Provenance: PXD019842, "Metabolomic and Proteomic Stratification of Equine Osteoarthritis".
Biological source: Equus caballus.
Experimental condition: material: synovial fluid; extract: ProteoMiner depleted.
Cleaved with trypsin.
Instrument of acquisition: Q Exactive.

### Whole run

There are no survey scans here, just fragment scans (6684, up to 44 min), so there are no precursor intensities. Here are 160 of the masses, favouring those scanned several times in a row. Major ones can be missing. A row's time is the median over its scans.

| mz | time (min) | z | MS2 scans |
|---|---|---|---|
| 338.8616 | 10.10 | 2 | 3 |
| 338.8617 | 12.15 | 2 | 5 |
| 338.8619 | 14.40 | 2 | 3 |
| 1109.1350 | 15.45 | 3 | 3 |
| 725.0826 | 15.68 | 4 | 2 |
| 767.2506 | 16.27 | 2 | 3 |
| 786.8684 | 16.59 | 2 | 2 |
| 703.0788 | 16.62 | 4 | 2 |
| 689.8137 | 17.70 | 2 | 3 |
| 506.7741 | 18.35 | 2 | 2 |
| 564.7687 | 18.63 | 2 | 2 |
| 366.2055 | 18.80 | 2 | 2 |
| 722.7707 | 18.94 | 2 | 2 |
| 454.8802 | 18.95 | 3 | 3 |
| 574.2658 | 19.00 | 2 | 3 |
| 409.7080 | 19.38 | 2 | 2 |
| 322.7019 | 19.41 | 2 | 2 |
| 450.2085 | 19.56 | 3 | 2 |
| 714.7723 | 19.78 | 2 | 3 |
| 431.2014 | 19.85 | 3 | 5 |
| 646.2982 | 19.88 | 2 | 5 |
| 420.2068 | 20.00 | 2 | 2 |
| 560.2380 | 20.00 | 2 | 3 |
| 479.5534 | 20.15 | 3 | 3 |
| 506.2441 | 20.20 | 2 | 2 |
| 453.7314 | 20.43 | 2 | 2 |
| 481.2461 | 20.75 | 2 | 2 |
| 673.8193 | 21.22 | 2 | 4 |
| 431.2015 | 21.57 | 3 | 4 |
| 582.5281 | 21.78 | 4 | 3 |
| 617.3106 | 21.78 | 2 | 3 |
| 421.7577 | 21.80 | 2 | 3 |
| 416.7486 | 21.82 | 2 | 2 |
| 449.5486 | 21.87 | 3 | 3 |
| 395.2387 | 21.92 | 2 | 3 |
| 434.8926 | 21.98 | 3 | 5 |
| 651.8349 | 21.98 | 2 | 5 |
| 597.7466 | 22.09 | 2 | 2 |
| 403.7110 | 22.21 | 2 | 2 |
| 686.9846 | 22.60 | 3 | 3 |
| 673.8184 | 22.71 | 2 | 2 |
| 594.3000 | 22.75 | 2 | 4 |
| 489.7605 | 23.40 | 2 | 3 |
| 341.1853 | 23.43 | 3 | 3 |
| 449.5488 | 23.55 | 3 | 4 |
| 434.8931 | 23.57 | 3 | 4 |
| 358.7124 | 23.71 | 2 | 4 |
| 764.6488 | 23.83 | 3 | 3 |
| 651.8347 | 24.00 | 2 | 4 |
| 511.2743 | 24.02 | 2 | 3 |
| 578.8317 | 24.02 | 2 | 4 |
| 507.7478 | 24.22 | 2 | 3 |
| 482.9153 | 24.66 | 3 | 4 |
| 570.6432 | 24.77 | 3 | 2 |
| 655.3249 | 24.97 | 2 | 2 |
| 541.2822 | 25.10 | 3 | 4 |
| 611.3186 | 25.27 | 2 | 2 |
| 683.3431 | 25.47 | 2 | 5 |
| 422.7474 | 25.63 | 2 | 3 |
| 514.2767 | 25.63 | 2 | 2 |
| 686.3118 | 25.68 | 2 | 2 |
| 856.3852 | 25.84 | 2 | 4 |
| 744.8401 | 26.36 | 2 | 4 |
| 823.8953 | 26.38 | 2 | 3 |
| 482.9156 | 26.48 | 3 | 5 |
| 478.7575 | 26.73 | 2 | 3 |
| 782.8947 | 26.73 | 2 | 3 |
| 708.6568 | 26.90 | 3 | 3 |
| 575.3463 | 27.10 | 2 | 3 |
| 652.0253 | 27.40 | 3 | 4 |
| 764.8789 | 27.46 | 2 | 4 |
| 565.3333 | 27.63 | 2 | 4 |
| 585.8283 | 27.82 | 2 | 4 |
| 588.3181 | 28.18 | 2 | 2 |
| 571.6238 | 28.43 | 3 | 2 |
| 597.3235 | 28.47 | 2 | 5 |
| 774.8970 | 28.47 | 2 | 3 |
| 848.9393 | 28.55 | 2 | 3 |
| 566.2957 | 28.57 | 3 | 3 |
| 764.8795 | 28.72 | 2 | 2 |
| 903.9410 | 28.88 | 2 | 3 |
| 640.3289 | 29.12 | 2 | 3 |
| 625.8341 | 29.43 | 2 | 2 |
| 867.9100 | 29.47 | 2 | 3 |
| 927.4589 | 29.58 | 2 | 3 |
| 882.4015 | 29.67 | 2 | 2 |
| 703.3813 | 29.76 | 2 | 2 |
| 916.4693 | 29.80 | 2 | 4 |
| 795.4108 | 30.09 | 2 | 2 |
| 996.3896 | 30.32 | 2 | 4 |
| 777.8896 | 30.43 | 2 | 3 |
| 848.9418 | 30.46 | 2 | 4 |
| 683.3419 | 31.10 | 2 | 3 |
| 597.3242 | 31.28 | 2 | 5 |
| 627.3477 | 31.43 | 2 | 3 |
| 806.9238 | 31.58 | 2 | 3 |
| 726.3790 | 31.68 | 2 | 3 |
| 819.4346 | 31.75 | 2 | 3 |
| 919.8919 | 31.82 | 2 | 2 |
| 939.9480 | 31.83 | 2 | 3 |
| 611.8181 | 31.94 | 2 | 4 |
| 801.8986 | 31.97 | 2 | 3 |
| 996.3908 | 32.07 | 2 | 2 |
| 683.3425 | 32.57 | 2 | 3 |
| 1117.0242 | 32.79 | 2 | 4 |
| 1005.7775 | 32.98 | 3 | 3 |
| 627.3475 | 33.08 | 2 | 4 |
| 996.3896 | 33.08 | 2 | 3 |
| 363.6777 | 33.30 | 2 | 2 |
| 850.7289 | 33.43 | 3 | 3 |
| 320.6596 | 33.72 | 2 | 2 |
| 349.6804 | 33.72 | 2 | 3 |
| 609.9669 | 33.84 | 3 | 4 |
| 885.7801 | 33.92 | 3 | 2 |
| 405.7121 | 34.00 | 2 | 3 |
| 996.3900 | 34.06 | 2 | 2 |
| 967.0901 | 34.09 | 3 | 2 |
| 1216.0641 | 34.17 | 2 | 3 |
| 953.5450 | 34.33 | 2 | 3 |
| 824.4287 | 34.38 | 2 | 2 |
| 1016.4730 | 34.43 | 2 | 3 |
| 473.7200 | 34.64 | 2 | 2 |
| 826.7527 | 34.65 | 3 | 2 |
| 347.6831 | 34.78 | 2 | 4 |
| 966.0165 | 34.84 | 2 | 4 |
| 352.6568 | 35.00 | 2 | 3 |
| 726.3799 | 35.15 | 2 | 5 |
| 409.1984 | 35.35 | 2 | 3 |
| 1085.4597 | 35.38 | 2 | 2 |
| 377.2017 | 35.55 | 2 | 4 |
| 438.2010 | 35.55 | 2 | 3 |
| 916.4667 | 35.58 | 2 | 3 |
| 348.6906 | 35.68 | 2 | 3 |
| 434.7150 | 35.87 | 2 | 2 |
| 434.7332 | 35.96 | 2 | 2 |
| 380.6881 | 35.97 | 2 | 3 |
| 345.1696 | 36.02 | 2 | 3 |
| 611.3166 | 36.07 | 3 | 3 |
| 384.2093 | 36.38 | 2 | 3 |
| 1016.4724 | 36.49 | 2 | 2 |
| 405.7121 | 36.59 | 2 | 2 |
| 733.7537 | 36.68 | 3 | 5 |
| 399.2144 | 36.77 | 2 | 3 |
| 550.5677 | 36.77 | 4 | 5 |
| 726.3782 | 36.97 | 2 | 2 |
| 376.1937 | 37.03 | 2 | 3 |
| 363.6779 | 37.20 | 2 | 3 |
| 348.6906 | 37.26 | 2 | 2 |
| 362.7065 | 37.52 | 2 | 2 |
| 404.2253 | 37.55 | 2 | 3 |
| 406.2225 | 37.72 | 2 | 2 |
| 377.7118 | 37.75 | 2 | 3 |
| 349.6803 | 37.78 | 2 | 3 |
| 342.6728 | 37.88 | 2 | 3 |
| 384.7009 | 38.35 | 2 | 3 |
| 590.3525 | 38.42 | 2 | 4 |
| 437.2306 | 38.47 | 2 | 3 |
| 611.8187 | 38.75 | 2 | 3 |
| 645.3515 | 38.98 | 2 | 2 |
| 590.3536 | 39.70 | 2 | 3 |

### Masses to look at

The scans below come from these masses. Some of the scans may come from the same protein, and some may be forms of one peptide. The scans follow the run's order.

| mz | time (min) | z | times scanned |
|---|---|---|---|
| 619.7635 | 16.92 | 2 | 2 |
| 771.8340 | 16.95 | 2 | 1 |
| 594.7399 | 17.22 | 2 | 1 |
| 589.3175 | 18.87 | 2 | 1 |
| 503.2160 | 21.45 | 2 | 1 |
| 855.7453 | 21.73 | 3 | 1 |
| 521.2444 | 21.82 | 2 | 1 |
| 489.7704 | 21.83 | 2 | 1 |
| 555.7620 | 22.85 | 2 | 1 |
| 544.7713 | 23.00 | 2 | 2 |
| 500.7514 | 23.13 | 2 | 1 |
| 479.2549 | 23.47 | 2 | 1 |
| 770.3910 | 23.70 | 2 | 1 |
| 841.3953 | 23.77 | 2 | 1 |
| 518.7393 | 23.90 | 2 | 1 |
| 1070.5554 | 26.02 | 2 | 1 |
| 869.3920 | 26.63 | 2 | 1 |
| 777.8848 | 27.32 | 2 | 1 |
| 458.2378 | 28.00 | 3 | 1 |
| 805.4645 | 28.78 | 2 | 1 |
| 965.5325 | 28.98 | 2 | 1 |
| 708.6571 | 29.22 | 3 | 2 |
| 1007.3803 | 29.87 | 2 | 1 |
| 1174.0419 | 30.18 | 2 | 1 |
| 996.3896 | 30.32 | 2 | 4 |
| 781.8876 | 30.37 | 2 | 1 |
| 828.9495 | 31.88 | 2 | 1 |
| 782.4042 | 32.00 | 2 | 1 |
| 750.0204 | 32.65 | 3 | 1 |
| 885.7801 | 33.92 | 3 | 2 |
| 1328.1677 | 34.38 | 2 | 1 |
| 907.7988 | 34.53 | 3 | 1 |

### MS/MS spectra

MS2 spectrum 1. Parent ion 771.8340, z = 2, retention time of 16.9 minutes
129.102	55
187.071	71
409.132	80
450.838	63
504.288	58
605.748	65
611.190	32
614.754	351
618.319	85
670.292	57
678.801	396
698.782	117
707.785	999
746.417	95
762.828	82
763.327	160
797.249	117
Possible peptides:
- ADAEGESDLENSRK, carrying a sodium ion in place of a proton (+21.982 Da) at an undetermined site (0.40)
Marked peaks:
* 129.102 = y1-H2O
* 187.071 = b2
* 409.132 = b4
* 504.288 = y4
* 670.292 = y12-NH3 2+
* 678.801 = y12 2+
* 698.782 = b13 2+
* 746.417 = y6
* 762.828 = precursor-H2O 2+
* 763.327 = precursor-NH3 2+
* 797.249 = b8

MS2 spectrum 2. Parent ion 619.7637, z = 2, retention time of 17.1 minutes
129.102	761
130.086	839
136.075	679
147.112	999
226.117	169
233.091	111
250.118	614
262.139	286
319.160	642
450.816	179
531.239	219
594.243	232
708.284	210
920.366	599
Possible peptides:
- NYC(+57.02)RNPDGDK (0.99)
Marked peaks:
* 129.102 = y1-H2O
* 130.086 = y1-NH3
* 136.075 = Y immonium
* 147.112 = y1
* 250.118 = a2
* 262.139 = y2
* 319.160 = y3
* 531.239 = y5
* 594.243 = b4
* 708.284 = b5
* 920.366 = b7

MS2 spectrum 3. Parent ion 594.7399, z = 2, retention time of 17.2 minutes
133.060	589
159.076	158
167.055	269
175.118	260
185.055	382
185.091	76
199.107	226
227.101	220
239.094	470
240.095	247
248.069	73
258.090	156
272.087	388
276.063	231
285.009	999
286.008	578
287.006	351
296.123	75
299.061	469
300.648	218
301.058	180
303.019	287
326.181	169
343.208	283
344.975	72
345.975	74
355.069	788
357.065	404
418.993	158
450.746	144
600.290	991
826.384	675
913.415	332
Possible peptides:
- DC(+57.02)SPEPC(+57.02)PAR (0.99)
Marked peaks:
* 175.118 = y1
* 248.069 = a2
* 276.063 = b2
* 300.648 = y5 2+
* 326.181 = y3-NH3
* 343.208 = y3
* 600.290 = y5
* 826.384 = y7
* 913.415 = y8

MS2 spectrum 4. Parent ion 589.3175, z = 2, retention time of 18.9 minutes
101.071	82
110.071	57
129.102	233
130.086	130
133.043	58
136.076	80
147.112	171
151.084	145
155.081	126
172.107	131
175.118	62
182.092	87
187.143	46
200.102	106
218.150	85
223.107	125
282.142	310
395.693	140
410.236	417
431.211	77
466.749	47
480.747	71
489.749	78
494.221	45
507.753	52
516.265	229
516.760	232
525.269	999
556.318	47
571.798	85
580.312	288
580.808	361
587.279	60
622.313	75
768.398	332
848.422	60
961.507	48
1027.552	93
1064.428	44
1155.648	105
Possible peptides:
- QAISRPDAVAK plus a sodium ion in place of a proton (+21.982 Da), site not determined (0.90)
Marked peaks:
* 101.071 = a1
* 129.102 = y1-H2O
* 130.086 = y1-NH3
* 147.112 = y1
* 172.107 = a2
* 182.092 = b2-H2O
* 200.102 = b2
* 218.150 = y2
* 395.693 = b7 2+
* 431.211 = b8 2+
* 480.747 = b9 2+
* 507.753 = b10-NH3 2+
* 516.265 = b10 2+
* 556.318 = b5
* 580.312 = precursor-H2O 2+
* 580.808 = precursor-NH3 2+
* 622.313 = y6
* 848.422 = y8-NH3
* 961.507 = y9-NH3

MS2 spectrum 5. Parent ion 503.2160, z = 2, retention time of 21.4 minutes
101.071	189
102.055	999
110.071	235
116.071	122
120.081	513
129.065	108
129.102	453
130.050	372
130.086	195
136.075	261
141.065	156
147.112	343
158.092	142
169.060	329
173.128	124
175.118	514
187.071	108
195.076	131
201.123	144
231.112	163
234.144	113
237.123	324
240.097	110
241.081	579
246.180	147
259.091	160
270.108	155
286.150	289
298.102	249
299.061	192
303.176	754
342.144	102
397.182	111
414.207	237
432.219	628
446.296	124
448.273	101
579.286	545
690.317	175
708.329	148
Possible peptides:
- (-17.03)-QGEEFEQR (0.99)
Marked peaks:
* 101.071 = Q immonium
* 102.055 = E immonium
* 120.081 = F immonium
* 141.065 = a2
* 158.092 = y1-NH3
* 169.060 = b2
* 175.118 = y1
* 187.071 = internal GE
* 241.081 = internal EE-H2O
* 259.091 = internal EE
* 270.108 = a3
* 286.150 = y2-NH3
* 298.102 = b3
* 303.176 = y2
* 414.207 = y3-H2O
* 432.219 = y3
* 579.286 = y4
* 690.317 = y5-H2O
* 708.329 = y5

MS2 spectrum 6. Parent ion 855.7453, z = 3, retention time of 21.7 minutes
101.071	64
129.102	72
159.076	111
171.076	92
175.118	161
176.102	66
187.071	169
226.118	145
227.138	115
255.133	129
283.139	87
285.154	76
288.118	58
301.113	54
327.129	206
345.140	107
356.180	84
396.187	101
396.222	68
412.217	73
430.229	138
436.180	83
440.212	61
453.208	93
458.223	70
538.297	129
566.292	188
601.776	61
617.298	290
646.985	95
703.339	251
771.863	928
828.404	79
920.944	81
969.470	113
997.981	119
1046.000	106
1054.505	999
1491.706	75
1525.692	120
Possible peptides:
- GETGLP(+15.99)GPQGIP(+15.99)GAVGSP(+15.99)GRDGSP(+15.99)GQR (0.40)
Marked peaks:
* 101.071 = Q immonium
* 159.076 = a2
* 171.076 = internal P(+15.99)G
* 175.118 = y1
* 187.071 = b2
* 226.118 = internal PQ
* 227.138 = internal LP(+15.99)
* 283.139 = internal GPQ
* 285.154 = internal GAVG
* 288.118 = b3
* 327.129 = b4-H2O
* 345.140 = b4
* 396.187 = internal P(+15.99)GPQ
* 396.222 = internal PQGI
* 412.217 = internal QGIP(+15.99)
* 430.229 = a5
* 440.212 = b5-H2O
* 453.208 = internal P(+15.99)GPQG
* 458.223 = b5
* 566.292 = internal P(+15.99)GPQGI
* 601.776 = y12 2+
* 617.298 = y6
* 771.863 = y16 2+
* 828.404 = y17 2+
* 920.944 = y19 2+
* 969.470 = y20 2+
* 997.981 = y21 2+
* 1046.000 = y22-NH3 2+
* 1054.505 = y22 2+
* 1525.692 = y16-NH3

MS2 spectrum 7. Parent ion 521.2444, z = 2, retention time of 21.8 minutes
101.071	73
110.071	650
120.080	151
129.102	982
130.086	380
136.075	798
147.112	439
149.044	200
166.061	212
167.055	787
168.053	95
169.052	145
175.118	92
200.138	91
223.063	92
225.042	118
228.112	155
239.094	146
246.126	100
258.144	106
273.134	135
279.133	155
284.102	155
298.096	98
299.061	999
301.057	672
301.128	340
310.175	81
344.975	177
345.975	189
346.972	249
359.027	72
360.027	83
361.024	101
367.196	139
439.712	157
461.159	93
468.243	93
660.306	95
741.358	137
Possible peptides:
- YHC(+57.02)LTGYK (0.99)
Marked peaks:
* 110.071 = H immonium
* 129.102 = y1-H2O
* 130.086 = y1-NH3
* 136.075 = Y immonium
* 147.112 = y1
* 273.134 = a2
* 301.128 = b2
* 310.175 = y2
* 367.196 = y3
* 439.712 = y7 2+
* 461.159 = b3
* 468.243 = y4
* 741.358 = y6

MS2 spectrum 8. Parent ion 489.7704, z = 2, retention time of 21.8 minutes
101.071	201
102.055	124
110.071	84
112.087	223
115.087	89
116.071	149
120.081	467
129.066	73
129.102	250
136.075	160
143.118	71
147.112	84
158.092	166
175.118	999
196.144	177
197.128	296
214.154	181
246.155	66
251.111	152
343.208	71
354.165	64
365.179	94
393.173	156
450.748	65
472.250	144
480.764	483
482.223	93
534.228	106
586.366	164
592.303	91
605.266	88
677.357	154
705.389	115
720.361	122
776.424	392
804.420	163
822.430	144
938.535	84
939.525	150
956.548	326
Possible peptides: not identified

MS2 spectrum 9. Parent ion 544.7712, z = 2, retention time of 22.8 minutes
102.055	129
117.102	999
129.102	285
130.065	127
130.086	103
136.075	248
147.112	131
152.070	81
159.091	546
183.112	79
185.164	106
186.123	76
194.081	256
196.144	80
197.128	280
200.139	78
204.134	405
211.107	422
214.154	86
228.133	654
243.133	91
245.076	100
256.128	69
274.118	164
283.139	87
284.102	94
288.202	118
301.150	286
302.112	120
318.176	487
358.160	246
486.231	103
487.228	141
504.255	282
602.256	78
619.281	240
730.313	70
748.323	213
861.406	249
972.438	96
Possible peptides:
- VQLEDWNGK (0.99)
Marked peaks:
* 102.055 = E immonium
* 129.102 = y1-H2O
* 130.086 = y1-NH3
* 147.112 = y1
* 159.091 = W immonium
* 186.123 = y2-H2O
* 200.139 = a2
* 204.134 = y2
* 211.107 = b2-NH3
* 228.133 = b2
* 243.133 = internal LE
* 245.076 = internal ED
* 274.118 = internal DW-CO
* 301.150 = y3-NH3
* 302.112 = internal DW
* 318.176 = y3
* 358.160 = internal LED
* 486.231 = y8-H2O 2+
* 487.228 = y4-NH3
* 504.255 = y4
* 602.256 = y5-NH3
* 619.281 = y5
* 730.313 = y6-H2O
* 748.323 = y6
* 861.406 = y7
* 972.438 = y8-NH3

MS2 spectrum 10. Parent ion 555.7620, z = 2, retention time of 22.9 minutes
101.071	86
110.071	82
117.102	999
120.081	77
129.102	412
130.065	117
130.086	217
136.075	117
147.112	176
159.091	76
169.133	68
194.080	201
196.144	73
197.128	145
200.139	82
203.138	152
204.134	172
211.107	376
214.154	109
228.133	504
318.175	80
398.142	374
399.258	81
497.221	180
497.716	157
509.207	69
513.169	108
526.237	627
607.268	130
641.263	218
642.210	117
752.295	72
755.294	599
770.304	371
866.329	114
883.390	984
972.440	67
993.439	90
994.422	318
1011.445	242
Against scan 9, the neutral mass is about 21.98 Da heavier. Recurring here: that scan's b2, y1, y2 and y3. Shifted by that mass: scan 9's y5 to 641.263, y6 to 770.304, y7 to 883.390.
Possible peptides:
- VQLEDWNGK with a sodium ion in place of a proton (+21.982 Da); the site is not settled (0.90)
Marked peaks:
* 101.071 = Q immonium
* 129.102 = y1-H2O
* 130.086 = y1-NH3
* 147.112 = y1
* 159.091 = W immonium
* 200.139 = a2
* 204.134 = y2
* 211.107 = b2-NH3
* 228.133 = b2
* 318.175 = y3
* 497.221 = y8-H2O 2+
* 497.716 = y8-NH3 2+
* 607.268 = b5
* 641.263 = y5
* 752.295 = y6-H2O
* 770.304 = y6
* 883.390 = y7
* 993.439 = y8-H2O
* 994.422 = y8-NH3
* 1011.445 = y8

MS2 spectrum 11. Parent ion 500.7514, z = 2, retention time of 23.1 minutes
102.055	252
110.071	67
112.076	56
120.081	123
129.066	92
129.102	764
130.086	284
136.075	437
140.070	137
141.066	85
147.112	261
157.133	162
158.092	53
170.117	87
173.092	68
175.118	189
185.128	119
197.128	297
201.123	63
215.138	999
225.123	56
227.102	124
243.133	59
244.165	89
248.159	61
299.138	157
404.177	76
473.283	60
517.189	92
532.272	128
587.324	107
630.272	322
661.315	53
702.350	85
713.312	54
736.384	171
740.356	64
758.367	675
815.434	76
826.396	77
Possible peptides:
- ELPEYSLK with a sodium ion in place of a proton (+21.982 Da); the site is not settled (0.40)
Marked peaks:
* 102.055 = a1
* 129.102 = y1-H2O
* 130.086 = y1-NH3
* 136.075 = Y immonium
* 147.112 = y1
* 201.123 = internal SL
* 215.138 = a2
* 225.123 = b2-H2O
* 243.133 = b2
* 661.315 = y5
* 740.356 = y6-H2O
* 758.367 = y6

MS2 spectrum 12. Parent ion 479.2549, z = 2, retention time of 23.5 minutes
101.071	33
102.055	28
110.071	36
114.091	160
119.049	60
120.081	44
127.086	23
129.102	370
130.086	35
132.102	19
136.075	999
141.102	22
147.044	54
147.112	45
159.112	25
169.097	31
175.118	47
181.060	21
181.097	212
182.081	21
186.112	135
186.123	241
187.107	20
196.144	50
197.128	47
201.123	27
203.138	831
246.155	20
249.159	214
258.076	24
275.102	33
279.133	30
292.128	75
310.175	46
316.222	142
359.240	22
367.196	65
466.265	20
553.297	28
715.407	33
Possible peptides:
- YQLSVGKY (0.90)
Marked peaks:
* 101.071 = Q immonium
* 136.075 = Y immonium
* 182.081 = y1
* 275.102 = b2-NH3
* 292.128 = b2
* 310.175 = y2
* 367.196 = y3
* 466.265 = y4
* 553.297 = y5

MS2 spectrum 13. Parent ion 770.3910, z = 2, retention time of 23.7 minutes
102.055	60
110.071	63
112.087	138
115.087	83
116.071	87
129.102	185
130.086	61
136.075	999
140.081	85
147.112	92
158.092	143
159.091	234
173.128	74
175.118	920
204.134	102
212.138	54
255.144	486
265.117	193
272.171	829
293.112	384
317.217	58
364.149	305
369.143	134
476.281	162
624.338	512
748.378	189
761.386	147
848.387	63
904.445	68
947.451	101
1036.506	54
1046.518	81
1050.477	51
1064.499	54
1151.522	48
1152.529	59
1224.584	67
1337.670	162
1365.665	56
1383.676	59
Possible peptides:
- YEALVVTHESTIR and a sodium ion in place of a proton (+21.982 Da), position not fixed by the fragments (0.40)
Marked peaks:
* 102.055 = E immonium
* 110.071 = H immonium
* 112.087 = R-NH3 immonium
* 136.075 = Y immonium
* 158.092 = y1-NH3
* 175.118 = y1
* 265.117 = a2
* 293.112 = b2
* 364.149 = b3
* 476.281 = y4
* 624.338 = y11 2+
* 761.386 = precursor-H2O 2+
* 848.387 = y7-NH3
* 947.451 = y8-NH3
* 1036.506 = a9
* 1046.518 = y9-NH3
* 1064.499 = b9
* 1151.522 = b10
* 1152.529 = b10 13C
* 1337.670 = a12
* 1365.665 = b12

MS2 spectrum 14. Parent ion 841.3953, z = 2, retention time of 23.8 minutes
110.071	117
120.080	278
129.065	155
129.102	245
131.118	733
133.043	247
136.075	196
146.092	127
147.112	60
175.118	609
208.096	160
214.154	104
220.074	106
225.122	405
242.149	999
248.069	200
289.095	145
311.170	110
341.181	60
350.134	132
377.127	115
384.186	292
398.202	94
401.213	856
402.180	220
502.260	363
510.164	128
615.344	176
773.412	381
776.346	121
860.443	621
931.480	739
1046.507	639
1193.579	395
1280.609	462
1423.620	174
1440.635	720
Possible peptides:
- IQC(+57.02)SFDASGTLTPER (0.99)
Marked peaks:
* 120.080 = F immonium
* 133.043 = C(cam) immonium
* 175.118 = y1
* 214.154 = a2
* 220.074 = internal C(+57.02)S-CO
* 225.122 = b2-NH3
* 242.149 = b2
* 248.069 = internal C(+57.02)S
* 289.095 = internal QC(+57.02)
* 350.134 = internal SFD
* 384.186 = y3-NH3
* 401.213 = y3
* 402.180 = b3
* 502.260 = y4
* 510.164 = internal C(+57.02)SFD
* 615.344 = y5
* 773.412 = y7
* 860.443 = y8
* 931.480 = y9
* 1046.507 = y10
* 1193.579 = y11
* 1280.609 = y12
* 1423.620 = y13-NH3
* 1440.635 = y13

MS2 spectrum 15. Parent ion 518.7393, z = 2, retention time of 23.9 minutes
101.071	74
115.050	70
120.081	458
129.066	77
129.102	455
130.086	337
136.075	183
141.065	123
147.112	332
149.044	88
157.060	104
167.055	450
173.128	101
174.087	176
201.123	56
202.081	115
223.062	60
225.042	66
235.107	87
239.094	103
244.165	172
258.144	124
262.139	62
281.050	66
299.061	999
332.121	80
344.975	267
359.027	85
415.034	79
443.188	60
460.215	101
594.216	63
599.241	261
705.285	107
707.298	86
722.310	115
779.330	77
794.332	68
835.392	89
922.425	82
Possible peptides:
- NSLFDYQK with a sodium ion in place of a proton (+21.982 Da); the site is not settled (0.90)
Marked peaks:
* 101.071 = Q immonium
* 120.081 = F immonium
* 129.102 = y1-H2O
* 130.086 = y1-NH3
* 136.075 = Y immonium
* 147.112 = y1
* 174.087 = a2
* 202.081 = b2
* 258.144 = y2-NH3
* 599.241 = b5
* 705.285 = y5-NH3
* 722.310 = y5
* 835.392 = y6
* 922.425 = y7

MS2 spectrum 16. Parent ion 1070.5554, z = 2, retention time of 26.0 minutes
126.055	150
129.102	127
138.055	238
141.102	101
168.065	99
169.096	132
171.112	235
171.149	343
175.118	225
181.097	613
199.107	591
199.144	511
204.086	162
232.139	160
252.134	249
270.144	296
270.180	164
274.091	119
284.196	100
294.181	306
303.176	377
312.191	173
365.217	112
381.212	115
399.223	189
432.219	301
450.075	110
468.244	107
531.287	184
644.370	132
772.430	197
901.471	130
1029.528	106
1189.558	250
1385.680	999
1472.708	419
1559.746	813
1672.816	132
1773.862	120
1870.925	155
Possible peptides:
- VVAPTISSPVC(+57.02)QEQLVEAGR (0.99)
Marked peaks:
* 141.102 = internal AP-CO
* 169.096 = internal AP
* 171.112 = internal VA
* 171.149 = a2
* 175.118 = y1
* 181.097 = internal PT-H2O
* 199.107 = internal PT
* 199.144 = b2
* 232.139 = y2
* 252.134 = internal APT-H2O
* 270.144 = internal APT
* 270.180 = b3
* 294.181 = internal PTI-H2O
* 303.176 = y3
* 312.191 = internal PTI
* 399.223 = internal PTIS
* 432.219 = y4
* 531.287 = y5
* 644.370 = y6
* 772.430 = y7
* 901.471 = y8
* 1029.528 = y9
* 1189.558 = y10
* 1385.680 = y12
* 1472.708 = y13
* 1559.746 = y14
* 1672.816 = y15
* 1773.862 = y16
* 1870.925 = y17

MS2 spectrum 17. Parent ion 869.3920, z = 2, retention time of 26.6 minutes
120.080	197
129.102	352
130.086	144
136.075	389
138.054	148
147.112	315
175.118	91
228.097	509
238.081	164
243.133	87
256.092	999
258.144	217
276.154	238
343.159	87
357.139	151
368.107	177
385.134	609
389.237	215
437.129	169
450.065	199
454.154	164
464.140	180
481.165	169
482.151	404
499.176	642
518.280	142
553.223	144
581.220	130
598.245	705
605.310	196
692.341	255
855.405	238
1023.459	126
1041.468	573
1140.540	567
Possible peptides:
- (+26.02)-DNENVVGEYSSELEK (0.60)
Marked peaks:
* 129.102 = y1-H2O
* 130.086 = y1-NH3
* 136.075 = Y immonium
* 147.112 = y1
* 228.097 = a2
* 238.081 = b2-H2O
* 243.133 = internal EL
* 256.092 = b2
* 258.144 = y2-H2O
* 276.154 = y2
* 343.159 = internal ENV
* 357.139 = a3
* 368.107 = b3-NH3
* 385.134 = b3
* 389.237 = y3
* 481.165 = b4-H2O
* 482.151 = b4-NH3
* 499.176 = b4
* 518.280 = y4
* 581.220 = b5-NH3
* 598.245 = b5
* 605.310 = y5
* 692.341 = y6
* 855.405 = y7
* 1023.459 = y9-H2O
* 1041.468 = y9
* 1140.540 = y10

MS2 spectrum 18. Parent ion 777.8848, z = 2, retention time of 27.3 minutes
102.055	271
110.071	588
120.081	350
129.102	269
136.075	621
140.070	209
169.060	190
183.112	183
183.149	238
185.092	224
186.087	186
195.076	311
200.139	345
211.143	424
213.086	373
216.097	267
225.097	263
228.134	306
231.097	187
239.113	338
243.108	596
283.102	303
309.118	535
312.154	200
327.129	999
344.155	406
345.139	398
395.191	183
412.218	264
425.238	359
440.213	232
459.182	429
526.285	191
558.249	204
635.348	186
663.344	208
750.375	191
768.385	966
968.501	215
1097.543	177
Possible peptides:
- ETNLESLPLVDTHS (0.99)
Marked peaks:
* 102.055 = a1
* 110.071 = H immonium
* 183.149 = internal LP-CO
* 200.139 = internal NL-CO
* 211.143 = internal LP
* 213.086 = b2-H2O
* 216.097 = internal TN
* 225.097 = y2-H2O
* 228.134 = internal NL
* 231.097 = b2
* 239.113 = internal TH
* 243.108 = y2
* 327.129 = b3-H2O
* 344.155 = y3
* 345.139 = b3
* 425.238 = internal PLVD
* 440.213 = b4-H2O
* 459.182 = y4
* 526.285 = internal PLVDT
* 558.249 = y5
* 663.344 = internal PLVDTH
* 750.375 = y7-H2O
* 768.385 = y7
* 968.501 = y9
* 1097.543 = y10

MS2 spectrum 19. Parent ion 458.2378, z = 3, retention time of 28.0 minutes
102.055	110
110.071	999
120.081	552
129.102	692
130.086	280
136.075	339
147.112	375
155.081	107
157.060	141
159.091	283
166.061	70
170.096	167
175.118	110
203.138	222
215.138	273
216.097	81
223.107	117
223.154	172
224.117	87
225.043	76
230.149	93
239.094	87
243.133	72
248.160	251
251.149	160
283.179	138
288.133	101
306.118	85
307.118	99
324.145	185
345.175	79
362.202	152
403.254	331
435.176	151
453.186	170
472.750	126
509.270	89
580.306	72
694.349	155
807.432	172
Possible peptides:
- IEWHLNAFNTK (0.99)
Marked peaks:
* 102.055 = E immonium
* 110.071 = H immonium
* 120.081 = F immonium
* 129.102 = y1-H2O
* 130.086 = y1-NH3
* 147.112 = y1
* 159.091 = W immonium
* 215.138 = a2
* 216.097 = internal NT
* 223.154 = internal HL-CO
* 230.149 = y2-H2O
* 243.133 = b2
* 248.160 = y2
* 251.149 = internal HL
* 324.145 = internal WH
* 345.175 = y3-NH3
* 362.202 = y3
* 435.176 = internal EWH-H2O
* 453.186 = internal EWH
* 472.750 = y8 2+
* 509.270 = y4
* 580.306 = y5
* 694.349 = y6
* 807.432 = y7

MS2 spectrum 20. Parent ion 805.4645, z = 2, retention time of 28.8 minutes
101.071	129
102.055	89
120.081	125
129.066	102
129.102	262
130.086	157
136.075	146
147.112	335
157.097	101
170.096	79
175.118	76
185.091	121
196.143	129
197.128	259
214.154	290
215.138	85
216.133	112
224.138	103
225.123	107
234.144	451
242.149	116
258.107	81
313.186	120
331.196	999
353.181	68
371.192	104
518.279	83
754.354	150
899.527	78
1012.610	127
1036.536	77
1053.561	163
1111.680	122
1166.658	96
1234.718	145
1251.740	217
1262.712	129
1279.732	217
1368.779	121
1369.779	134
Possible peptides:
- QLEQVIARDLLPSK (0.99)
Marked peaks:
* 101.071 = a1
* 102.055 = E immonium
* 129.102 = y1-H2O
* 130.086 = y1-NH3
* 147.112 = y1
* 157.097 = internal PS-CO
* 185.091 = internal PS
* 214.154 = a2
* 216.133 = y2-H2O
* 224.138 = b2-H2O
* 225.123 = b2-NH3
* 234.144 = y2
* 242.149 = b2
* 258.107 = internal EQ
* 313.186 = y3-H2O
* 331.196 = y3
* 353.181 = b3-H2O
* 371.192 = b3
* 518.279 = b9-H2O 2+
* 899.527 = y8
* 1012.610 = y9
* 1036.536 = b9-NH3
* 1053.561 = b9
* 1111.680 = y10
* 1166.658 = b10
* 1251.740 = a11
* 1262.712 = b11-NH3
* 1279.732 = b11
* 1368.779 = y12
* 1369.779 = y12 13C

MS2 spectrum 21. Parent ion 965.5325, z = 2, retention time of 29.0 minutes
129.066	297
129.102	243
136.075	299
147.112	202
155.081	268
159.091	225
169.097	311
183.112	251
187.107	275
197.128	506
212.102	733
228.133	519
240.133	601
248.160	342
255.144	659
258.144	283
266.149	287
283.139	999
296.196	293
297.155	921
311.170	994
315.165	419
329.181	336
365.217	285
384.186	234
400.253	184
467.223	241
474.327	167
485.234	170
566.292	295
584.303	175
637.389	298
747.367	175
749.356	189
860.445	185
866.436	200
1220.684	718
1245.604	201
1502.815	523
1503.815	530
Possible peptides:
- GAVSLPGGAPASGATVYLLTK (0.90)
Marked peaks:
* 129.066 = b2
* 129.102 = y1-H2O
* 136.075 = Y immonium
* 147.112 = y1
* 212.102 = internal PGG
* 228.133 = b3
* 240.133 = internal APA
* 248.160 = y2
* 258.144 = internal AVS
* 283.139 = internal PGGA
* 297.155 = b4-H2O
* 315.165 = b4
* 329.181 = internal GATV
* 384.186 = internal PASGA
* 474.327 = y4
* 485.234 = internal PASGAT
* 637.389 = y5
* 1220.684 = y12
* 1502.815 = y16
* 1503.815 = y16 13C

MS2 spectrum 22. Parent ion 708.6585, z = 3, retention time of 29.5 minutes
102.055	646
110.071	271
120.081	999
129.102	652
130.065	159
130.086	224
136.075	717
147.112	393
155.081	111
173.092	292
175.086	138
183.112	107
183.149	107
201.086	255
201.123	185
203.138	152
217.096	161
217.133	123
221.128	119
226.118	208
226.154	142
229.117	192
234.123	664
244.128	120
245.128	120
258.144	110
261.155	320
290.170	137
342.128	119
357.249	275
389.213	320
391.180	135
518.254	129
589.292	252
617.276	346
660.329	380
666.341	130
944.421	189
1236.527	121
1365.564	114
Possible peptides:
- NFFTRYDYEEVAAEGANK (0.99)
Marked peaks:
* 102.055 = E immonium
* 120.081 = F immonium
* 129.102 = y1-H2O
* 130.086 = y1-NH3
* 136.075 = Y immonium
* 147.112 = y1
* 173.092 = internal AE-CO
* 201.086 = internal AE
* 201.123 = internal EV-CO
* 229.117 = internal EV
* 234.123 = a2
* 244.128 = y2-NH3
* 261.155 = y2
* 389.213 = y4
* 518.254 = y5
* 589.292 = y6
* 660.329 = y7
* 944.421 = b7
* 1236.527 = b9
* 1365.564 = b10

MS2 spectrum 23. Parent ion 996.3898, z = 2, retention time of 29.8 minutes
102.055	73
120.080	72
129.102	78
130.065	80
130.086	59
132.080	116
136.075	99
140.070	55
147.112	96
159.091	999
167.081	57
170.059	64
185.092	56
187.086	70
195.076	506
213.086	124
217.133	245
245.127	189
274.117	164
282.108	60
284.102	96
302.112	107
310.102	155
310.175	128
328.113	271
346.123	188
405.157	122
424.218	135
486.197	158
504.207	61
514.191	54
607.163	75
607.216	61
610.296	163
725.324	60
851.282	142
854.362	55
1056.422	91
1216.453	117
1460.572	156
Possible peptides:
- ETDWPFC(+57.02)SDEDWNYK (0.99)
Marked peaks:
* 102.055 = a1
* 120.080 = F immonium
* 129.102 = y1-H2O
* 130.086 = y1-NH3
* 136.075 = Y immonium
* 147.112 = y1
* 159.091 = W immonium
* 213.086 = b2-H2O
* 217.133 = internal PF-CO
* 245.127 = internal PF
* 274.117 = internal DW-CO
* 302.112 = internal DW
* 310.175 = y2
* 328.113 = b3-H2O
* 346.123 = b3
* 405.157 = internal PFC(+57.02)
* 424.218 = y3
* 514.191 = b4-H2O
* 607.216 = internal PFC(+57.02)SD
* 610.296 = y4
* 725.324 = y5
* 854.362 = y6
* 1056.422 = y8
* 1216.453 = y9
* 1460.572 = y11

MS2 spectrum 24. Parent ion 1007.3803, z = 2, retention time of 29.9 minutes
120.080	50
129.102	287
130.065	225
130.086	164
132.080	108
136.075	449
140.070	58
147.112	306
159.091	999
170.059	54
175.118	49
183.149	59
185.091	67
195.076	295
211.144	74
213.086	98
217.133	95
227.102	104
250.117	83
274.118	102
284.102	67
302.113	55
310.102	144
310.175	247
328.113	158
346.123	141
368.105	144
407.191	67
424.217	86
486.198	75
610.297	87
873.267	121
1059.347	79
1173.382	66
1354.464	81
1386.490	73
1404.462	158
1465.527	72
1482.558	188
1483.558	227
Possible peptides:
- ETDWPFC(+57.02)SDEDWNYK + a sodium ion in place of a proton (+21.982 Da) (site open) (0.40)
Marked peaks:
* 120.080 = F immonium
* 129.102 = y1-H2O
* 130.086 = y1-NH3
* 136.075 = Y immonium
* 147.112 = y1
* 159.091 = W immonium
* 213.086 = b2-H2O
* 274.118 = internal DW-CO
* 302.113 = internal DW
* 310.175 = y2
* 328.113 = b3-H2O
* 346.123 = b3
* 407.191 = y3-NH3
* 424.217 = y3
* 610.297 = y4
* 1404.462 = b11
* 1465.527 = y11-NH3
* 1482.558 = y11
* 1483.558 = y11 13C

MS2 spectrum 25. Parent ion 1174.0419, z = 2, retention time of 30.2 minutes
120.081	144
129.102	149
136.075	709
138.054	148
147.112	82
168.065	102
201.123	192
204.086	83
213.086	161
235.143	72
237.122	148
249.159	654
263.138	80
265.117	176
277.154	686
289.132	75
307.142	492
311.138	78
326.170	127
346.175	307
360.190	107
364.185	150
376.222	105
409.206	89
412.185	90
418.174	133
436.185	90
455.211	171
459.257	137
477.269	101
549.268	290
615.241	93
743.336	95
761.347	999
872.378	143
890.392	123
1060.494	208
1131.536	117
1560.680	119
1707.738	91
Possible peptides:
- LYVTYFGGDEAAGLEPDLEC(+57.02)K (0.99)
Marked peaks:
* 120.081 = F immonium
* 129.102 = y1-H2O
* 136.075 = Y immonium
* 147.112 = y1
* 201.123 = internal VT
* 213.086 = internal PD
* 235.143 = internal YV-CO
* 237.122 = internal TY-CO
* 249.159 = a2
* 263.138 = internal YV
* 265.117 = internal TY
* 277.154 = b2
* 289.132 = y2-H2O
* 307.142 = y2
* 311.138 = internal YF
* 326.170 = internal PDL
* 346.175 = internal YVT-H2O
* 364.185 = internal YVT
* 376.222 = b3
* 412.185 = internal TYF
* 418.174 = y3-H2O
* 436.185 = y3
* 455.211 = internal LEPD
* 459.257 = b4-H2O
* 477.269 = b4
* 549.268 = y4
* 615.241 = internal PDLEC(+57.02)
* 743.336 = y6-H2O
* 761.347 = y6
* 872.378 = y7-H2O
* 890.392 = y7
* 1060.494 = y9
* 1131.536 = y10
* 1560.680 = y15
* 1707.738 = y16

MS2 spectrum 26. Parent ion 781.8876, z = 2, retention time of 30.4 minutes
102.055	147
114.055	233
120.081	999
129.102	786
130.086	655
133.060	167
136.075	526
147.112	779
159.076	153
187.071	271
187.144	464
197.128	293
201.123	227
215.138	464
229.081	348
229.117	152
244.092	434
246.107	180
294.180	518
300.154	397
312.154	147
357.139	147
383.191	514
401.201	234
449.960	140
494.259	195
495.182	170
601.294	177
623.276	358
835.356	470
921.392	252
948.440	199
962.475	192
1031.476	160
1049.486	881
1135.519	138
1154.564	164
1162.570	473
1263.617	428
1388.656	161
Possible peptides:
- ADLTITLPDGYSFK plus a sodium ion in place of a proton (+21.982 Da), site not determined (0.90)
Marked peaks:
* 120.081 = F immonium
* 129.102 = y1-H2O
* 130.086 = y1-NH3
* 136.075 = Y immonium
* 147.112 = y1
* 159.076 = a2
* 187.071 = b2
* 187.144 = internal LT-CO
* 197.128 = internal LT-H2O
* 201.123 = internal DL-CO
* 215.138 = internal LT
* 229.117 = internal DL
* 294.180 = y2
* 300.154 = b3
* 383.191 = b4-H2O
* 401.201 = b4
* 601.294 = y5
* 835.356 = y7
* 948.440 = y8
* 962.475 = b9
* 1031.476 = y9-H2O
* 1049.486 = y9
* 1162.570 = y10
* 1263.617 = y11

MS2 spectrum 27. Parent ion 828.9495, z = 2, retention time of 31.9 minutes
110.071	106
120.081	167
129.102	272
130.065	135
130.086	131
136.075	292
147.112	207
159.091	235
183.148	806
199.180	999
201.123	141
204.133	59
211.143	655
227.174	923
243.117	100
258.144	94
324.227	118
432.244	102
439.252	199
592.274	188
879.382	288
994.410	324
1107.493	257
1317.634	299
Possible peptides:
- LLIPLLDGTEC(+57.02)GVEK (0.99)
Marked peaks:
* 129.102 = y1-H2O
* 130.086 = y1-NH3
* 147.112 = y1
* 183.148 = internal IP-CO
* 199.180 = a2
* 211.143 = internal IP
* 227.174 = b2
* 258.144 = y2-H2O
* 324.227 = internal LIP
* 432.244 = y4
* 439.252 = internal PLLD
* 592.274 = y5
* 879.382 = y8
* 994.410 = y9
* 1107.493 = y10
* 1317.634 = y12

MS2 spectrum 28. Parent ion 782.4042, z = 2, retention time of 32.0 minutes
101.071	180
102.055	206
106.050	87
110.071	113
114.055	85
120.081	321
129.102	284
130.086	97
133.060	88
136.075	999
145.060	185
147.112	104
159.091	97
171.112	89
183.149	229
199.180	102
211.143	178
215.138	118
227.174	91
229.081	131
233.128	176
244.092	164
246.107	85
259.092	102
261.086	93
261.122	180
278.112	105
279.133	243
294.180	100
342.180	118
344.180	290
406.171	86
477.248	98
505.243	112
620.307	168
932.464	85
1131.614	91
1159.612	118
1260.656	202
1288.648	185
Possible peptides:
- YNQILRIEEELGS (0.99)
Marked peaks:
* 101.071 = Q immonium
* 102.055 = E immonium
* 106.050 = y1
* 136.075 = Y immonium
* 145.060 = y2-H2O
* 261.086 = b2-NH3
* 278.112 = b2
* 406.171 = b3
* 932.464 = y8
* 1131.614 = a9
* 1159.612 = b9
* 1260.656 = a10
* 1288.648 = b10

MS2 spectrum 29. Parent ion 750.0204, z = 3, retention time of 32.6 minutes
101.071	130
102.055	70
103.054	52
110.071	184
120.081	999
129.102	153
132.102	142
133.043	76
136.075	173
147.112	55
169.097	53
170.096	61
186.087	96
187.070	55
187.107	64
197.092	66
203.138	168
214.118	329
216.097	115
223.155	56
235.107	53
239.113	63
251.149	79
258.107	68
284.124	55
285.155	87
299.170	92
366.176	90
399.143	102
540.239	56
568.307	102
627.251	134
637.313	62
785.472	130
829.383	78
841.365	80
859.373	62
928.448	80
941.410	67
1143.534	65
Possible peptides:
- VNAEGSVDSVFSQVC(+57.02)THLDAL (0.90)
Marked peaks:
* 101.071 = Q immonium
* 102.055 = E immonium
* 110.071 = H immonium
* 120.081 = F immonium
* 132.102 = y1
* 133.043 = C(cam) immonium
* 169.097 = internal SV-H2O
* 186.087 = internal NA
* 187.070 = internal EG
* 187.107 = internal SV
* 197.092 = b2-NH3
* 203.138 = y2
* 214.118 = b2
* 216.097 = internal SQ
* 223.155 = internal HL-CO
* 235.107 = internal FS
* 239.113 = internal TH
* 251.149 = internal HL
* 258.107 = internal AEG
* 285.155 = b3
* 366.176 = internal HLD
* 399.143 = internal C(+57.02)TH
* 540.239 = b6-H2O
* 568.307 = y5
* 829.383 = y7
* 841.365 = b9-H2O
* 859.373 = b9
* 928.448 = y8
* 941.410 = b10-NH3
* 1143.534 = y10

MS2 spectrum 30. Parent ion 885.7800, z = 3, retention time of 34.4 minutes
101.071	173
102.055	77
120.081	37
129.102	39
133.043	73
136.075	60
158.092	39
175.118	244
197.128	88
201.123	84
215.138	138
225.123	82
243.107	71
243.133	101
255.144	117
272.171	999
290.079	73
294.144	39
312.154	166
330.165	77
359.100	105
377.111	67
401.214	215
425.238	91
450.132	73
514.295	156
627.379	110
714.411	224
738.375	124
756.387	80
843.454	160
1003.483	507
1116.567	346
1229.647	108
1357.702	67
Possible peptides:
- ELSLAGNALGDEGAQLLC(+57.02)ESLLEPR (0.99)
Marked peaks:
* 101.071 = Q immonium
* 102.055 = a1
* 133.043 = C(cam) immonium
* 158.092 = y1-NH3
* 175.118 = y1
* 201.123 = internal LS
* 215.138 = a2
* 225.123 = b2-H2O
* 243.107 = internal AGN
* 243.133 = b2
* 255.144 = y2-NH3
* 272.171 = y2
* 290.079 = internal C(+57.02)E
* 312.154 = b3-H2O
* 330.165 = b3
* 359.100 = internal C(+57.02)ES-H2O
* 377.111 = internal C(+57.02)ES
* 401.214 = y3
* 425.238 = b4-H2O
* 627.379 = y5
* 714.411 = y6
* 738.375 = b8-H2O
* 756.387 = b8
* 843.454 = y7
* 1003.483 = y8
* 1116.567 = y9
* 1229.647 = y10
* 1357.702 = y11

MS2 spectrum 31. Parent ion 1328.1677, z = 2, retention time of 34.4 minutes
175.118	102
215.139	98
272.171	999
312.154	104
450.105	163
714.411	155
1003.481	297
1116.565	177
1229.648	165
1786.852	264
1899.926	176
The same neutral mass as scan 30, at another charge and at about the same time. Shared peaks include scan 30's y1, y2, y6, y8, y9 and y10.
Possible peptides:
- ELSLAGNALGDEGAQLLC(+57.02)ESLLEPR (0.90)
Marked peaks:
* 175.118 = y1
* 215.139 = a2
* 272.171 = y2
* 312.154 = b3-H2O
* 714.411 = y6
* 1003.481 = y8
* 1116.565 = y9
* 1229.648 = y10
* 1786.852 = y16
* 1899.926 = y17

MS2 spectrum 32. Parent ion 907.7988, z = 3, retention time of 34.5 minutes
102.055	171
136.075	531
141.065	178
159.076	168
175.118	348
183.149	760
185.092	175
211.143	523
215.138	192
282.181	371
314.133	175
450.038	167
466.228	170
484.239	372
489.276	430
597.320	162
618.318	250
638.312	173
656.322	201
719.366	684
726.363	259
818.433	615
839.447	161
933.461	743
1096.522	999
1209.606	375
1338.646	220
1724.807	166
Possible peptides:
- GTETTLALPIASDLELYDVTENSLR (0.98)
Marked peaks:
* 102.055 = E immonium
* 136.075 = Y immonium
* 141.065 = b2-H2O
* 159.076 = b2
* 175.118 = y1
* 183.149 = internal LP-CO
* 211.143 = internal LP
* 215.138 = internal TL
* 282.181 = internal ALP
* 484.239 = internal PIASD
* 489.276 = y4
* 597.320 = internal PIASDL
* 618.318 = y5
* 656.322 = b7-H2O
* 719.366 = y6
* 726.363 = y12 2+
* 818.433 = y7
* 933.461 = y8
* 1096.522 = y9
* 1209.606 = y10
* 1338.646 = y11

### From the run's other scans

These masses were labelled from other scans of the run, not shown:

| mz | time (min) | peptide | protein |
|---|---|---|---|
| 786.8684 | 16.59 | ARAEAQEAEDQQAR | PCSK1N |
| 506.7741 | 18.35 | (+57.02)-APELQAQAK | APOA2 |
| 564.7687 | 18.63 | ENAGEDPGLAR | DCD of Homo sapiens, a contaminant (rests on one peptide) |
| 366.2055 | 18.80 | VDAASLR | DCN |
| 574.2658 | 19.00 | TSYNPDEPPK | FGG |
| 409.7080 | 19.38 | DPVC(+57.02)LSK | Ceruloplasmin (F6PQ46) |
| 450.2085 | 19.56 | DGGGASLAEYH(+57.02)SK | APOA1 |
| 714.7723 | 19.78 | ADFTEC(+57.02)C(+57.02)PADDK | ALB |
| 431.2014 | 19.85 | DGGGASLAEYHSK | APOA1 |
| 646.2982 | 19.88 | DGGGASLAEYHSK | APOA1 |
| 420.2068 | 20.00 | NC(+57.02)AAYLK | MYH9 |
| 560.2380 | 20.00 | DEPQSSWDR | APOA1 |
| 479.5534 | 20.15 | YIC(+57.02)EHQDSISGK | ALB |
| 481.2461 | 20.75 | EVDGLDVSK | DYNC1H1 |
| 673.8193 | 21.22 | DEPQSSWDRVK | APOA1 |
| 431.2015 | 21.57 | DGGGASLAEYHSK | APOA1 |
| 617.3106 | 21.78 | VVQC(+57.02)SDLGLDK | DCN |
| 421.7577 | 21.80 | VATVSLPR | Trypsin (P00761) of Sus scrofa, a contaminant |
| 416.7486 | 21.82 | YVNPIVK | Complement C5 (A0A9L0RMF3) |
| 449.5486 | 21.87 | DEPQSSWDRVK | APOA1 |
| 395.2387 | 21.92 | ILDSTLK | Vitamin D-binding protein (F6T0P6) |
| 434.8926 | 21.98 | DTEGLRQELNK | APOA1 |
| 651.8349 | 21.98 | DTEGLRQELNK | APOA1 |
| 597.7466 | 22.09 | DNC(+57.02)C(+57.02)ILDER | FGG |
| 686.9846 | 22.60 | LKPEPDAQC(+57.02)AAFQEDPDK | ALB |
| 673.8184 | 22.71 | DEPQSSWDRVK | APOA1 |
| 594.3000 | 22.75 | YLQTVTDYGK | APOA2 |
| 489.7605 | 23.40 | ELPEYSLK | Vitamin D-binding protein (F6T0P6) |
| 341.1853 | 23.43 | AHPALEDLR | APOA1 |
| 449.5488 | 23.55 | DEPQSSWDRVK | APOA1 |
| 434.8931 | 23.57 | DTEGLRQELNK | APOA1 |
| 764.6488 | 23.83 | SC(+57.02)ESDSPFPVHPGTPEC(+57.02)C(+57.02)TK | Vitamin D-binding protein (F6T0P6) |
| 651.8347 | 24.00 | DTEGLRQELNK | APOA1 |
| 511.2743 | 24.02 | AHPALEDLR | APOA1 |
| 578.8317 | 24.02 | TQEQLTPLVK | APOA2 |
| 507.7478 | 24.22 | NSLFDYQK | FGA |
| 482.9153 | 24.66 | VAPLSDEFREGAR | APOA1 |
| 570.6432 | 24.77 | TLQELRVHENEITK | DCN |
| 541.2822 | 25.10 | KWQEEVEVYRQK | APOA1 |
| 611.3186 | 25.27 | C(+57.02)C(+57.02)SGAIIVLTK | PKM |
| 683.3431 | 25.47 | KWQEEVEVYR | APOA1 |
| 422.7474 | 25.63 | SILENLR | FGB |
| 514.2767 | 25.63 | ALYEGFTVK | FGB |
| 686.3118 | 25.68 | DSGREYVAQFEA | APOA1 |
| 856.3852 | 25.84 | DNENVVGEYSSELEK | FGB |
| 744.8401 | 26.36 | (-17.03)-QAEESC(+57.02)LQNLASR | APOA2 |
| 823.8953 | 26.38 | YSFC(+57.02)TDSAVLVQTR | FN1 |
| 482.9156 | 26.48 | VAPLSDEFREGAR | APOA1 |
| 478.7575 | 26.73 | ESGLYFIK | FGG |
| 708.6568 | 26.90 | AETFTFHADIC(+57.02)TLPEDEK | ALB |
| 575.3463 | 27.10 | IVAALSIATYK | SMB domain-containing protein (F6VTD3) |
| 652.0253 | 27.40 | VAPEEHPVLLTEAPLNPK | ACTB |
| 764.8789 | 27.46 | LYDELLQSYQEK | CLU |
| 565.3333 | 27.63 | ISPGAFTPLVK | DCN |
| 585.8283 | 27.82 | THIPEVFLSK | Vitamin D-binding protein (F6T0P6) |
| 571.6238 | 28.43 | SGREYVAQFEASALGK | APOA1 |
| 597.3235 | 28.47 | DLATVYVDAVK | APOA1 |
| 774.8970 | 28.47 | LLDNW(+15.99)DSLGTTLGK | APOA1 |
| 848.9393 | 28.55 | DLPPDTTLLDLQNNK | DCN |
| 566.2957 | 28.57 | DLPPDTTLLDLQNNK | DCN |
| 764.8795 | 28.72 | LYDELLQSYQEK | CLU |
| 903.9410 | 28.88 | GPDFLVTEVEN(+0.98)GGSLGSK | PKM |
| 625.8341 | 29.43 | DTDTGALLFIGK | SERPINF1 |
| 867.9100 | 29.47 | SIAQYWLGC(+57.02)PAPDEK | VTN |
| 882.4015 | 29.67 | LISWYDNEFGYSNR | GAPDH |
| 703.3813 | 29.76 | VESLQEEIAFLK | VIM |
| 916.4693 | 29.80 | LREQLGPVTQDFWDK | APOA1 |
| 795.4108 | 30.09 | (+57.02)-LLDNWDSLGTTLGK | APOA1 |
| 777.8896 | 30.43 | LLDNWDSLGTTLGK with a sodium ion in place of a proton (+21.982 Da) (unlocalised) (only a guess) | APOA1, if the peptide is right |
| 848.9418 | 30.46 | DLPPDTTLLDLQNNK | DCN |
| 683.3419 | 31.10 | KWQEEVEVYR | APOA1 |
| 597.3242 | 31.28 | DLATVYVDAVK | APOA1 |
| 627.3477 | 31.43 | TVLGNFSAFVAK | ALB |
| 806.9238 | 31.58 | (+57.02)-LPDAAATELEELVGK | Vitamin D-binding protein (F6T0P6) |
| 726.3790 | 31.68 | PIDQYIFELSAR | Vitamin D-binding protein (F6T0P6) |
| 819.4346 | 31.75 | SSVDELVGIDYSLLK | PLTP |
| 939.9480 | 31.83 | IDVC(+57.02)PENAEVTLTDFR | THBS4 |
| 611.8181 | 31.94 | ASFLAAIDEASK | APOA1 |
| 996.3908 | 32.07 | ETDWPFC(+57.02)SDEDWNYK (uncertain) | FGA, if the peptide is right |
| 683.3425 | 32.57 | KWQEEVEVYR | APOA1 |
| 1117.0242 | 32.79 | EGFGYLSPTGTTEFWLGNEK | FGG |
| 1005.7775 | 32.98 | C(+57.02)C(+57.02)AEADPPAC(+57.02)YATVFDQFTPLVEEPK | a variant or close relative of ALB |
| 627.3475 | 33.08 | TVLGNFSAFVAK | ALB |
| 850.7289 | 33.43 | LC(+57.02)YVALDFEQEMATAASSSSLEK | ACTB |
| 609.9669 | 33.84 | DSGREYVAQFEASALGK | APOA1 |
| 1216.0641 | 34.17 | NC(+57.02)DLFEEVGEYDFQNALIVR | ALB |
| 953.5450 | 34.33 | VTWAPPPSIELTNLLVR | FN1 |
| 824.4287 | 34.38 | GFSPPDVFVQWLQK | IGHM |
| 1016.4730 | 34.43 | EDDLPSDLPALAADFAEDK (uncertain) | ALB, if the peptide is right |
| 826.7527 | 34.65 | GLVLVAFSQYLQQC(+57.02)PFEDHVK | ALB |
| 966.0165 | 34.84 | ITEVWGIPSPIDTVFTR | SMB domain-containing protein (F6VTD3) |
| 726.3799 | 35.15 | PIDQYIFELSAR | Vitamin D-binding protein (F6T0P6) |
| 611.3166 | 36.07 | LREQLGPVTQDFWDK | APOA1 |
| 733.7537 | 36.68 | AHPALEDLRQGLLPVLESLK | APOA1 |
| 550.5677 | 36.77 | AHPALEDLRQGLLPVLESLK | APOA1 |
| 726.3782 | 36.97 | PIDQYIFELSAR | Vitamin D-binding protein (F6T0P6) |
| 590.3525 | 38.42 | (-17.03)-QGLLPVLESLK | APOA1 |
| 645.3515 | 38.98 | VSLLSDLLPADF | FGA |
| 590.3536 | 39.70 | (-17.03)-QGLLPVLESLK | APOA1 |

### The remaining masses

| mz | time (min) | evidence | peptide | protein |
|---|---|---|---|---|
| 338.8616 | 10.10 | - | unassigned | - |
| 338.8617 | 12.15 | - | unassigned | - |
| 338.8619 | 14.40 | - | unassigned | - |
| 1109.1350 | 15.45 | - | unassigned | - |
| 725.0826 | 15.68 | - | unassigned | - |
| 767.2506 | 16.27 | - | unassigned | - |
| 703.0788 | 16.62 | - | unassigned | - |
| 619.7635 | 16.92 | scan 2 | NYC(+57.02)RNPDGDK | PLG |
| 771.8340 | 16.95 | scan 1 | ADAEGESDLENSRK and a sodium ion in place of a proton (+21.982 Da), position not fixed by the fragments (only a guess) | TLN1, if the peptide is right |
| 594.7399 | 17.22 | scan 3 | DC(+57.02)SPEPC(+57.02)PAR | ADAMTS13 |
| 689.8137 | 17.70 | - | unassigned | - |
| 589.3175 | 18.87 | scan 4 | QAISRPDAVAK and a sodium ion in place of a proton (+21.982 Da), position not fixed by the fragments | IGHM |
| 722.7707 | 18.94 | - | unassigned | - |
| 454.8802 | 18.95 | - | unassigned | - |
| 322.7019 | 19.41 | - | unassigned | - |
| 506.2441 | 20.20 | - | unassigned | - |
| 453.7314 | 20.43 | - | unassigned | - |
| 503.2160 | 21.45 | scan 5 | (-17.03)-QGEEFEQR | AK1 |
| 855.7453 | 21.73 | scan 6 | GETGLP(+15.99)GPQGIP(+15.99)GAVGSP(+15.99)GRDGSP(+15.99)GQR (only a guess) | COL14A1, if the peptide is right |
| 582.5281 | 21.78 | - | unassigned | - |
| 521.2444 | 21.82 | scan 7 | YHC(+57.02)LTGYK | C4BPA |
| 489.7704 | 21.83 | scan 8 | unassigned | - |
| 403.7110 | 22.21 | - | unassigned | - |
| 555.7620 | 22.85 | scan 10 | VQLEDWNGK and a sodium ion in place of a proton (+21.982 Da), position not fixed by the fragments | FGG |
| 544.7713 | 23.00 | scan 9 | VQLEDWNGK | FGG |
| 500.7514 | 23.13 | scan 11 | ELPEYSLK plus a sodium ion in place of a proton (+21.982 Da), site not determined (only a guess) | Vitamin D-binding protein (F6T0P6), if the peptide is right |
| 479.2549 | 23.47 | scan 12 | YQLSVGKY | FGB |
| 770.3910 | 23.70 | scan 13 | YEALVVTHESTIR + a sodium ion in place of a proton (+21.982 Da) (site open) (only a guess) | FGG, if the peptide is right |
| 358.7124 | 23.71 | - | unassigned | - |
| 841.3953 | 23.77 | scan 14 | IQC(+57.02)SFDASGTLTPER | OLFML3 |
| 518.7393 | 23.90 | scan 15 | NSLFDYQK plus a sodium ion in place of a proton (+21.982 Da), site not determined | FGA |
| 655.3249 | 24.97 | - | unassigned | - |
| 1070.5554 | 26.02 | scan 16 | VVAPTISSPVC(+57.02)QEQLVEAGR | TLN1 |
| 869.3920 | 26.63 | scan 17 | (+26.02)-DNENVVGEYSSELEK (uncertain) | FGB, if the peptide is right |
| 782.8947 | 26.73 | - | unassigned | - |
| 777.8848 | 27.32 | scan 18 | ETNLESLPLVDTHS | VIM |
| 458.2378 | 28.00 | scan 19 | IEWHLNAFNTK | COL14A1 |
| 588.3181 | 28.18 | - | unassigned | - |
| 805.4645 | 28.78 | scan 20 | QLEQVIARDLLPSK | FGA |
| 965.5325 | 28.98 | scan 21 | GAVSLPGGAPASGATVYLLTK | CILP |
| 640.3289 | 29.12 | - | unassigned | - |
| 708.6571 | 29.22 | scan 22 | NFFTRYDYEEVAAEGANK | PGM1 |
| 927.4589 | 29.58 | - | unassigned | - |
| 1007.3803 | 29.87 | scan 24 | ETDWPFC(+57.02)SDEDWNYK with a sodium ion in place of a proton (+21.982 Da); the site is not settled (only a guess) | FGA, if the peptide is right |
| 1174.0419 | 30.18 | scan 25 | LYVTYFGGDEAAGLEPDLEC(+57.02)K | AARS1 |
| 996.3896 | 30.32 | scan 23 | ETDWPFC(+57.02)SDEDWNYK | FGA |
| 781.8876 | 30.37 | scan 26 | ADLTITLPDGYSFK + a sodium ion in place of a proton (+21.982 Da) (site open) | Galectin (A0A9L0RP68) |
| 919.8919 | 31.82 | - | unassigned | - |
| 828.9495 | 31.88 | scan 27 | LLIPLLDGTEC(+57.02)GVEK | ADAMTS13 |
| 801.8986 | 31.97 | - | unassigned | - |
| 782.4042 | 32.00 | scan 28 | YNQILRIEEELGS | ENO1 |
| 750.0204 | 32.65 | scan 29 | VNAEGSVDSVFSQVC(+57.02)THLDAL | AK1 |
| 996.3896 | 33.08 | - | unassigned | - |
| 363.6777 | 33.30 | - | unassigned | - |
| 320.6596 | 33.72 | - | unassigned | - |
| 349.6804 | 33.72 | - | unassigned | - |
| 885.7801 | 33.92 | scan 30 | ELSLAGNALGDEGAQLLC(+57.02)ESLLEPR | RNH1 |
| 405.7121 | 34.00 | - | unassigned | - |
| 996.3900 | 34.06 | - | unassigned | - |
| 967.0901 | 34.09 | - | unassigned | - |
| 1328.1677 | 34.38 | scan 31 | ELSLAGNALGDEGAQLLC(+57.02)ESLLEPR | RNH1 |
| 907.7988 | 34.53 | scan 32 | GTETTLALPIASDLELYDVTENSLR | COL14A1 |
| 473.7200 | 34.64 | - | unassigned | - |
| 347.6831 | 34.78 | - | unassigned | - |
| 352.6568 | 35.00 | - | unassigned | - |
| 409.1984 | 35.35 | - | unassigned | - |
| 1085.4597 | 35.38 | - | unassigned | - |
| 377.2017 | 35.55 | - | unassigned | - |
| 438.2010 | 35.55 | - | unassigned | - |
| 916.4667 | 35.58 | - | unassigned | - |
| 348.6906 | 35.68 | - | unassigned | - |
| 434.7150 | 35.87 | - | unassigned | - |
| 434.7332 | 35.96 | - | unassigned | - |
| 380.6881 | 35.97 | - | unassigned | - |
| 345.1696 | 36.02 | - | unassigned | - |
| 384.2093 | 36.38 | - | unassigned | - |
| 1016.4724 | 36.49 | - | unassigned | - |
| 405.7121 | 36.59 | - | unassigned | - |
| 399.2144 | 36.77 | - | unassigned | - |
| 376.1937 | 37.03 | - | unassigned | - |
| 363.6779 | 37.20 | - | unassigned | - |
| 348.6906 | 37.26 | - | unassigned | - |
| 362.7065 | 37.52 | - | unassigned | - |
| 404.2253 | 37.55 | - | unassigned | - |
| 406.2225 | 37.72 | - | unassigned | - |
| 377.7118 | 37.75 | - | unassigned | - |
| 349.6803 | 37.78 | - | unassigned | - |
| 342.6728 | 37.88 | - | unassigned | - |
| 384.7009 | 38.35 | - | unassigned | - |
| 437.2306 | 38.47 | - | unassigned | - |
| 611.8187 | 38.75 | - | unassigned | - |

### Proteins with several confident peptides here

- Scans 3 and 27: 2 peptides of ADAM metallopeptidase with thrombospondin type 1 motif 13 (ADAMTS13, A0A9L0SAN3). These scans cover residues 486-500 and 1138-1147 of its 1610 residues.
- Scans 5 and 29: 2 peptides of Adenylate kinase isoenzyme 1 (AK1, A0A3Q2IFY3). These scans cover residues 187-194 and 259-279 of its 280 residues.
- Scans 15, 20 and 23: 3 peptides of Fibrinogen alpha chain (FGA, A0A3Q2HTG2). These scans cover residues 46-60, 87-94 and 200-213 of its 733 residues. Scan 24 may belong here too.
- Scans 19 and 32: 2 peptides of Collagen alpha-1(XIV) chain (COL14A1, A0A9L0RD15). These scans cover residues 208-218 and 436-460 of its 1796 residues. Scan 6 may belong here too.